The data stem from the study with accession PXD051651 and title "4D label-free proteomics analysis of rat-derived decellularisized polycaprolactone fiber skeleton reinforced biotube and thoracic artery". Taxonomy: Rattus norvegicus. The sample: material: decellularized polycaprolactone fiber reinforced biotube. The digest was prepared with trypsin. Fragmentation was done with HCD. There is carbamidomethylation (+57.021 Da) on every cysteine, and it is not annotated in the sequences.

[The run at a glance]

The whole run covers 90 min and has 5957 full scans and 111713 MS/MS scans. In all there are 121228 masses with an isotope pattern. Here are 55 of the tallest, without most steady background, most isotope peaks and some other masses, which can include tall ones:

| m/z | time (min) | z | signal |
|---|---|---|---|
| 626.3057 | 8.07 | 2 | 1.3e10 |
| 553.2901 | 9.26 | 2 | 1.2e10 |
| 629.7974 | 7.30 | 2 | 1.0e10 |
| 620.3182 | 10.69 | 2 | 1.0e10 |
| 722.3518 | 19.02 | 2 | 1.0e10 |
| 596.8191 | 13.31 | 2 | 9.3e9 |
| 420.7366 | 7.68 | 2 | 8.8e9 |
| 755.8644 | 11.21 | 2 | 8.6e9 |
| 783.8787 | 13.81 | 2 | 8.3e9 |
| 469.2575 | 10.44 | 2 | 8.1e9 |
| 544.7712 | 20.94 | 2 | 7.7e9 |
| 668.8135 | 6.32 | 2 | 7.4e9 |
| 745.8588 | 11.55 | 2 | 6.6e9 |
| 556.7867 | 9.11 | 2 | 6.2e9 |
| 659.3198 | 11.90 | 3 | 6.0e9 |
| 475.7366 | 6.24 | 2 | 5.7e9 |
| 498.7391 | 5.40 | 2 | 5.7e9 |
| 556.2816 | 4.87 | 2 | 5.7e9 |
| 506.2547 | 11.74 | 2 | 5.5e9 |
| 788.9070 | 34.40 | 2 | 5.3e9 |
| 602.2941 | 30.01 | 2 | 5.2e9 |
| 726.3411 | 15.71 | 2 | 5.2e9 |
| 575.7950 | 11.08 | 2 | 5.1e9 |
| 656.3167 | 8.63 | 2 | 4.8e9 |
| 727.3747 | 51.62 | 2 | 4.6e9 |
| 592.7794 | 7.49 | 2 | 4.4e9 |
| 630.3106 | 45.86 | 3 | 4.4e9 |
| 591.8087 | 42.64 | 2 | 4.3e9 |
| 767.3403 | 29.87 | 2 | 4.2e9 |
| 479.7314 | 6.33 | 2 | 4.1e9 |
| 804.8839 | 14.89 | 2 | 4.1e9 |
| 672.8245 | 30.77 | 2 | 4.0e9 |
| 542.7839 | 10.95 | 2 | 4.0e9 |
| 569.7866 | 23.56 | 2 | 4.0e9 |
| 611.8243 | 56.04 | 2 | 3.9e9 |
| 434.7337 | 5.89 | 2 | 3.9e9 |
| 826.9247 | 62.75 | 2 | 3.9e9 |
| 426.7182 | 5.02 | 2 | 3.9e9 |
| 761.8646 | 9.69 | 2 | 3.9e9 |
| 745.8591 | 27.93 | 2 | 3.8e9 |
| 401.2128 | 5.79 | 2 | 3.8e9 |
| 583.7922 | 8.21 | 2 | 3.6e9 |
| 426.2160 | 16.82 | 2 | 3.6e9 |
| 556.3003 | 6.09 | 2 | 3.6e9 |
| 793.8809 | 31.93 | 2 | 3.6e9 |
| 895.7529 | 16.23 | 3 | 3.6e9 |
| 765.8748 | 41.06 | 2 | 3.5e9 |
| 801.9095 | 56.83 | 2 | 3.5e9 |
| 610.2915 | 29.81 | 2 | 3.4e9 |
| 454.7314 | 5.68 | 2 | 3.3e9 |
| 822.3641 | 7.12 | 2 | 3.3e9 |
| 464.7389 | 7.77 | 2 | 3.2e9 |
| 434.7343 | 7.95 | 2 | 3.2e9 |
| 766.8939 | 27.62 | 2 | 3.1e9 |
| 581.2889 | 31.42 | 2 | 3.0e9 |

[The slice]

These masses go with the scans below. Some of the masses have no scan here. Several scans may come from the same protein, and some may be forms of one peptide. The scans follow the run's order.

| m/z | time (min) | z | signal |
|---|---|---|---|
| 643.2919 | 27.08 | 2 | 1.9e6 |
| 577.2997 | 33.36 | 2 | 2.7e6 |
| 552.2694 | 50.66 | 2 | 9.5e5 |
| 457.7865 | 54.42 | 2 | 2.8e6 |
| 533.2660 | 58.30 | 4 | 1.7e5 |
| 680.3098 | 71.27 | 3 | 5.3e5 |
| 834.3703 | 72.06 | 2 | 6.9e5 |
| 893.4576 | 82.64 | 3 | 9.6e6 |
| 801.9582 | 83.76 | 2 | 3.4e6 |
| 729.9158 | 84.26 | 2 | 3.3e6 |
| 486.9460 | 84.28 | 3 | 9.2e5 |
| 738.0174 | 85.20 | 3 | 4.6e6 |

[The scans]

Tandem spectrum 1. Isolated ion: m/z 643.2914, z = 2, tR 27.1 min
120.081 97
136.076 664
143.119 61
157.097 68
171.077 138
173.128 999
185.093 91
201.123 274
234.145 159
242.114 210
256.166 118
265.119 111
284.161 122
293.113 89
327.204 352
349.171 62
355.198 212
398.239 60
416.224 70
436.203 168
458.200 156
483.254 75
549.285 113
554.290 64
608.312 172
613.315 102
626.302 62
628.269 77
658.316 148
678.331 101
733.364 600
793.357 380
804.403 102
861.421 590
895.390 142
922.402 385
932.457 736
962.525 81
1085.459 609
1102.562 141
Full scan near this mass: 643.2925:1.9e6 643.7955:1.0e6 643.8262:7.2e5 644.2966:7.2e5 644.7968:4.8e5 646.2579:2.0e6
Peak annotations:
mz,ion
173.13,a2
136.08,imm. Y
1085.46,y9
922.40,y8
793.36,y7
201.12,b2
436.20,y4
234.15,y2
549.29,y5
265.12,internal YE-CO
678.33,y6
293.11,internal YE
349.17,y3
Proposed sequence: SLYEDELSDSK, 99%
Protein: Vacuolar protein sorting-associated protein 35 (Vps35, A0A8I6AI89)

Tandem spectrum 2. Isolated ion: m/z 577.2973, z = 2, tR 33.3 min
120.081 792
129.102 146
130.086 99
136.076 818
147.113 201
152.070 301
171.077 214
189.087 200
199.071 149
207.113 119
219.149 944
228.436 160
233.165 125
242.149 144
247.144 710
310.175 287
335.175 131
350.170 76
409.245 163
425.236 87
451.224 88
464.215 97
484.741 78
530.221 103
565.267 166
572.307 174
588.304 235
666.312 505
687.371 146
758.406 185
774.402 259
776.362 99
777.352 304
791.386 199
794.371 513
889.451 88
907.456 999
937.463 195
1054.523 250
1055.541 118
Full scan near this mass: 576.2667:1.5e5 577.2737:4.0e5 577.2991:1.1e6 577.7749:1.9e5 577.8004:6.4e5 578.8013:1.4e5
Peak annotations:
mz,ion
907.46,y8
219.15,a2
120.08,imm. F
247.14,b2
794.37,y7
666.31,y6
777.35,y7-NH3
1054.52,y9
147.11,y1
572.31,b5-NH3
565.27,y5
129.10,y1-H2O
242.15,internal LQ
335.18,y3
776.36,y7-H2O
130.09,y1-NH3
464.22,y4
889.45,y8-H2O
Proposed sequence: VFLQTTEGMK, 99%
Protein: Paired immunoglobin like type 2 receptor beta 2 (Pilrb2, A0A8I5ZLN9)

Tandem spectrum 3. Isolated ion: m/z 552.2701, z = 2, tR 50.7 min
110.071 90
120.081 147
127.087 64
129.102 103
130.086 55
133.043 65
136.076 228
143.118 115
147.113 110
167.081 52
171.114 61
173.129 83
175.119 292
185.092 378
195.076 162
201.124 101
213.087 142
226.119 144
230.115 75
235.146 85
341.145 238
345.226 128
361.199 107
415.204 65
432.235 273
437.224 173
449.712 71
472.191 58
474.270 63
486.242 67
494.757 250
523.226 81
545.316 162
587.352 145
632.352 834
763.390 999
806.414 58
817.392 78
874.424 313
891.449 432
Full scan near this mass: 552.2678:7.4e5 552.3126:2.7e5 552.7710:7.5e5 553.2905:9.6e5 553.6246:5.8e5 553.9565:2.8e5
Peak annotations:
mz,ion
763.39,y6
632.35,y5
891.45,y7
185.09,a2
874.42,y7-NH3
175.12,y1
432.24,y3
494.76,y8++
341.15,b3
437.22,y7-H2O++
545.32,y4
195.08,b2-H2O
226.12,internal PQ
213.09,b2
361.20,y2
201.12,internal SI
173.13,internal SI-CO
486.24,y8-NH3++
415.20,y3-NH3
472.19,b4
Proposed sequence: DPQMSIAWR, 99%
Protein: Paired immunoglobin like type 2 receptor beta 2 (Pilrb2, A0A8I5ZLN9)

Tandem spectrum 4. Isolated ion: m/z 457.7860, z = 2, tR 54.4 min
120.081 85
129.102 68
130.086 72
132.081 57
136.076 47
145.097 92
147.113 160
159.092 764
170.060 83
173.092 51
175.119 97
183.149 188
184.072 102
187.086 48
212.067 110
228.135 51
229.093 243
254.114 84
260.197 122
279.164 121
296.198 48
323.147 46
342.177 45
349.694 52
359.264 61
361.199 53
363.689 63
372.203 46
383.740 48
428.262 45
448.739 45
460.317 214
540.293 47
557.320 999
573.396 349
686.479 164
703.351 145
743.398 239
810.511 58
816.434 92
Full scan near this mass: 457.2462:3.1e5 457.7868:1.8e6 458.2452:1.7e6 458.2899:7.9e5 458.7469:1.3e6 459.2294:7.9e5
Peak annotations:
mz,ion
573.40,y5
229.09,b2
460.32,y4
686.48,y6
147.11,y1
260.20,y2
212.07,b2-NH3
130.09,y1-NH3
129.10,y1-H2O
359.26,y3
342.18,b3
Proposed sequence: NNILTVLK, 99%
Protein: Vacuolar protein sorting-associated protein 35 (Vps35, A0A8I6AI89)

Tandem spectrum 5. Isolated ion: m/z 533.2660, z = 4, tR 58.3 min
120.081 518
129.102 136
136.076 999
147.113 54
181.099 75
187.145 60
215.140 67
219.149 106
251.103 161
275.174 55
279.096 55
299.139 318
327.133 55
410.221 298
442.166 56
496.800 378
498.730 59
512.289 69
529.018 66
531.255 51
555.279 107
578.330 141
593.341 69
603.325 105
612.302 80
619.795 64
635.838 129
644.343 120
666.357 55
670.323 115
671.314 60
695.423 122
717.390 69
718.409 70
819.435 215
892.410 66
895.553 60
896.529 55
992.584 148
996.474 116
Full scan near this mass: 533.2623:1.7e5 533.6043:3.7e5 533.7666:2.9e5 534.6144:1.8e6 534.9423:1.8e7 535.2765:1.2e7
Peak annotations:
mz,ion
136.08,imm. Y
120.08,imm. F
129.10,y1-H2O
644.34,b5
996.47,y8
670.32,y11++
555.28,y9++
603.33,b10++
529.02,prec-NH3++++
619.80,y10++
498.73,y8++
147.11,y1
531.26,b4
Proposed sequence: KCLELFTELAEDKENYK, 99%
Protein: Heat shock protein HSP 90-alpha (Hsp90aa1, P82995)

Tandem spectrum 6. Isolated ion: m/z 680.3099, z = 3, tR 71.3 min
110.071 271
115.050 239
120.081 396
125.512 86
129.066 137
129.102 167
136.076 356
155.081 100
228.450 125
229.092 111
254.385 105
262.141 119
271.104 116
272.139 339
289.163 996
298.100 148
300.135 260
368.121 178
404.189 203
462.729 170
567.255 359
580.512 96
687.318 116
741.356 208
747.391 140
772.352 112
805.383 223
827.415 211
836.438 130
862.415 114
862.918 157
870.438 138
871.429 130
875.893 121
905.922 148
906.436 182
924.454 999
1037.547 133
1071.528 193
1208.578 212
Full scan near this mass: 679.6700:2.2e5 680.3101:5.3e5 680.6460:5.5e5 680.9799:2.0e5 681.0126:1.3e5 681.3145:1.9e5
Peak annotations:
mz,ion
924.45,y7
289.16,y2
120.08,imm. F
567.26,y4
136.08,imm. Y
272.14,y2-NH3
110.07,imm. H
115.05,b2
805.38,y13++
1208.58,y9
827.42,y6
741.36,y11++
404.19,y3
1071.53,y8
462.73,y7++
862.92,y14++ isotope
298.10,internal CH
905.92,y15++
129.07,internal GA
875.89,b16++
862.42,y14++
229.09,b3
Proposed sequence: GGNSNGALCHFPFLYN[+0.9840]NR, 98%
Protein: a variant or close relative of Fibronectin (Fn1, P04937)

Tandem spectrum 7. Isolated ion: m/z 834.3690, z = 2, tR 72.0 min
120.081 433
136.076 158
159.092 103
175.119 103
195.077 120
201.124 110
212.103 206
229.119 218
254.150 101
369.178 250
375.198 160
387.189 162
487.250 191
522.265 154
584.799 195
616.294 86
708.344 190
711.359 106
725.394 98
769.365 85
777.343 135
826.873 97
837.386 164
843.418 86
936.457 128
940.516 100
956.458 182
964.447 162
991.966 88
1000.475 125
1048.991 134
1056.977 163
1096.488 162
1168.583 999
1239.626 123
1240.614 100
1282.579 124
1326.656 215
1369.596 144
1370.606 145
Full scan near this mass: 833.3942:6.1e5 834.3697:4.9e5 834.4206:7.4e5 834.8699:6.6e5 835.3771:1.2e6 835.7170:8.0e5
Peak annotations:
mz,ion
120.08,imm. F
212.10,b2
708.34,y5
837.39,y6
1096.49,y8
375.20,y3
522.27,y4
1370.61,y10 isotope
1369.60,y10
777.34,y12++
936.46,y7
195.08,b2-NH3
159.09,imm. W
Proposed sequence: NPSSWCVEWFNNK, 99%
Protein: E3 ubiquitin/ISG15 ligase TRIM25 (Trim25, Q6P7B3)

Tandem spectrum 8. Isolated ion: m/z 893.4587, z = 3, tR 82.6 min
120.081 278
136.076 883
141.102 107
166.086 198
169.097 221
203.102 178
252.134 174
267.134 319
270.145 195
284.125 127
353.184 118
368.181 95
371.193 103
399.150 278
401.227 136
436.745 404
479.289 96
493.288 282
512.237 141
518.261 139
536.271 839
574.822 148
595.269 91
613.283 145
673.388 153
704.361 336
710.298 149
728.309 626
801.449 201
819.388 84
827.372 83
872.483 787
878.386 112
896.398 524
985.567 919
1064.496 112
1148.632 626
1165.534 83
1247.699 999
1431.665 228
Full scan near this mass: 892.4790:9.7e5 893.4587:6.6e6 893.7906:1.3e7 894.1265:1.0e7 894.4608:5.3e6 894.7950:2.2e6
Peak annotations:
mz,ion
1247.70,b12
985.57,b10
136.08,imm. Y
536.27,y5
872.48,b9
1148.63,b11
436.75,b9++
704.36,y7
267.13,y2
493.29,b10++
120.08,imm. F
399.15,internal PADD
1431.67,y14
169.10,b2-NH3
801.45,b8
166.09,y1
270.15,internal PAT
203.10,internal TT
252.13,internal PAT-H2O
673.39,b7
574.82,b11++
613.28,internal PADDLT
512.24,internal PADDL
518.26,y5-H2O
401.23,b8++
284.13,internal PAD
371.19,internal PATT
368.18,y3
819.39,y8
Proposed sequence: KGSITSVQAIYVPADDLTDPAPATTF, 90%
Protein: ATP synthase F(1) complex catalytic subunit beta, mitochondrial (Atp5f1b, P10719)

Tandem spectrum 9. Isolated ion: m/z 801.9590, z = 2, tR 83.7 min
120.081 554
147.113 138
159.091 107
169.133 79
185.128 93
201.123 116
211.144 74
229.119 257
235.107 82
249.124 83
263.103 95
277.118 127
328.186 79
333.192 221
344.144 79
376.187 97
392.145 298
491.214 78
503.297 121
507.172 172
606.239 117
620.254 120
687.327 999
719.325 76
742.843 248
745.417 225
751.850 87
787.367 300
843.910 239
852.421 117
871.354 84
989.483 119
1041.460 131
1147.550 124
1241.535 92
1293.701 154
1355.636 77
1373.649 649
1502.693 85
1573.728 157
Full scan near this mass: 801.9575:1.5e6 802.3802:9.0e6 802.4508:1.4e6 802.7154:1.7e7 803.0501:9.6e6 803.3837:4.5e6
Peak annotations:
mz,ion
745.42,y13++
1293.70,y11
147.11,y1
211.14,b2
Proposed sequence: IPVDTYNNILTVLK, 90%
Protein: Vacuolar protein sorting-associated protein 35 (Vps35, A0A8I6AI89)
Another precursor seems to contribute: IDFEDVIAEPEGTHSFDGIWK, 3+, precursor 802.38. Ions: b2 229.12, y2 333.19, b3 376.19, y4 503.30, b5 620.25, b6 719.33, y7 852.42, y8 989.48, y10 1147.55, y12 1373.65, y13 1502.69, y14 1573.73

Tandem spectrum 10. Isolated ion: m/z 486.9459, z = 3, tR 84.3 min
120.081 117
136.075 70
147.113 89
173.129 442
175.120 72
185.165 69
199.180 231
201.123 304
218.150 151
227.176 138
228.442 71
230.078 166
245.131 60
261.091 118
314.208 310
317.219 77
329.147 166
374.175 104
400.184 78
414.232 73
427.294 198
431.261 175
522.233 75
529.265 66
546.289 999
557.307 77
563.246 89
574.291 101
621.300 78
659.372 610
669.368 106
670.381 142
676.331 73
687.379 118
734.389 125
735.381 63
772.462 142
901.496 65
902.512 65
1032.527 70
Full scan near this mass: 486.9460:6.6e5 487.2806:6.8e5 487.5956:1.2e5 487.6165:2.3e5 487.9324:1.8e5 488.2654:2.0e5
Peak annotations:
mz,ion
546.29,y5
659.37,y6
173.13,a2
314.21,b3
201.12,b2
199.18,internal LI-CO
427.29,b4
431.26,y4
230.08,internal N[+0.9840]N
329.15,internal N[+0.9840]NV
218.15,y2
670.38,y12-H2O++
772.46,y7
227.18,internal LI
687.38,b6
261.09,internal ME
669.37,b6-H2O
374.18,internal IME
147.11,y1
400.18,internal N[+0.9840]NVA
317.22,y3
414.23,y4-NH3
1032.53,y9
529.27,y5-NH3
901.50,y8
245.13,internal IM
Proposed sequence: TVLIMELIN[+0.9840]NVAK, 98%
Protein: ATP synthase F(1) complex catalytic subunit beta, mitochondrial (Atp5f1b, P10719)

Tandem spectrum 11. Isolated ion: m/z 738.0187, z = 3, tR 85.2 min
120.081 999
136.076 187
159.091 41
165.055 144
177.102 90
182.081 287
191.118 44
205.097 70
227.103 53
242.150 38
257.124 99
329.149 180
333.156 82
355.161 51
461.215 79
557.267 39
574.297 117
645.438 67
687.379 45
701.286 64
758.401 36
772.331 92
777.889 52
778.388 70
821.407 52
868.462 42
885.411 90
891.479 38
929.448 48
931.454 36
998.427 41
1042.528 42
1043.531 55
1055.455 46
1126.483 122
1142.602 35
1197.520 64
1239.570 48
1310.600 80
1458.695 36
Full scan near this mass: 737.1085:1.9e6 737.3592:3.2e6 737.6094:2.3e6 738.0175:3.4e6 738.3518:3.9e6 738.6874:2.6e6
Peak annotations:
mz,ion
120.08,imm. F
182.08,y1
136.08,imm. Y
329.15,y2
574.30,b5
257.12,internal QQ
177.10,a2
333.16,b3
461.22,b4
778.39,b14++
205.10,b2
227.10,internal PE
355.16,internal PEQ
687.38,b6
557.27,b5-NH3
242.15,internal QI
1458.70,b13
Proposed sequence: GFQQILAGDYDHLPEQAFY, 99%
Protein: ATP synthase F(1) complex catalytic subunit beta, mitochondrial (Atp5f1b, P10719)

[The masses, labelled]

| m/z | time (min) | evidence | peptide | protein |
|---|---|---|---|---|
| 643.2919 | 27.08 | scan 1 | SLYEDELSDSK | Vps35 |
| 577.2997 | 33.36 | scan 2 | VFLQTTEGMK | Pilrb2 |
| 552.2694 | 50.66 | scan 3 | DPQMSIAWR | Pilrb2 |
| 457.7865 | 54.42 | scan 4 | NNILTVLK | Vps35 |
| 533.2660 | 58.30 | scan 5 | KCLELFTELAEDKENYK | Hsp90aa1 |
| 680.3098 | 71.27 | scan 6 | GGNSNGALCHFPFLYN[+0.9840]NR | a variant or close relative of Fn1 |
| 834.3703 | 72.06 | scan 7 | NPSSWCVEWFNNK | Trim25 |
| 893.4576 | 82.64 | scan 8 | KGSITSVQAIYVPADDLTDPAPATTF | Atp5f1b |
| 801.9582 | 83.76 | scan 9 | IPVDTYNNILTVLK | Vps35 |
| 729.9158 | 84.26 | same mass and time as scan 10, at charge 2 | TVLIMELIN[+0.9840]NVAK | Atp5f1b |
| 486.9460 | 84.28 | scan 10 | TVLIMELIN[+0.9840]NVAK | Atp5f1b |
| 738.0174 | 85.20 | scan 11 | GFQQILAGDYDHLPEQAFY | Atp5f1b |

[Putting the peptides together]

- Scans 1, 4 and 9: 3 peptides of Vacuolar protein sorting-associated protein 35 (Vps35, A0A8I6AI89). These scans cover residues 404-417 and 612-622 of its 796 residues.
- Scans 2 and 3: 2 peptides of Paired immunoglobin like type 2 receptor beta 2 (Pilrb2, A0A8I5ZLN9). These scans cover residues 56-64 and 119-128 of its 208 residues.
- Scans 8, 10 and 11: 3 peptides of ATP synthase F(1) complex catalytic subunit beta, mitochondrial (Atp5f1b, P10719). These scans cover residues 213-225, 351-376 and 490-508 of its 529 residues.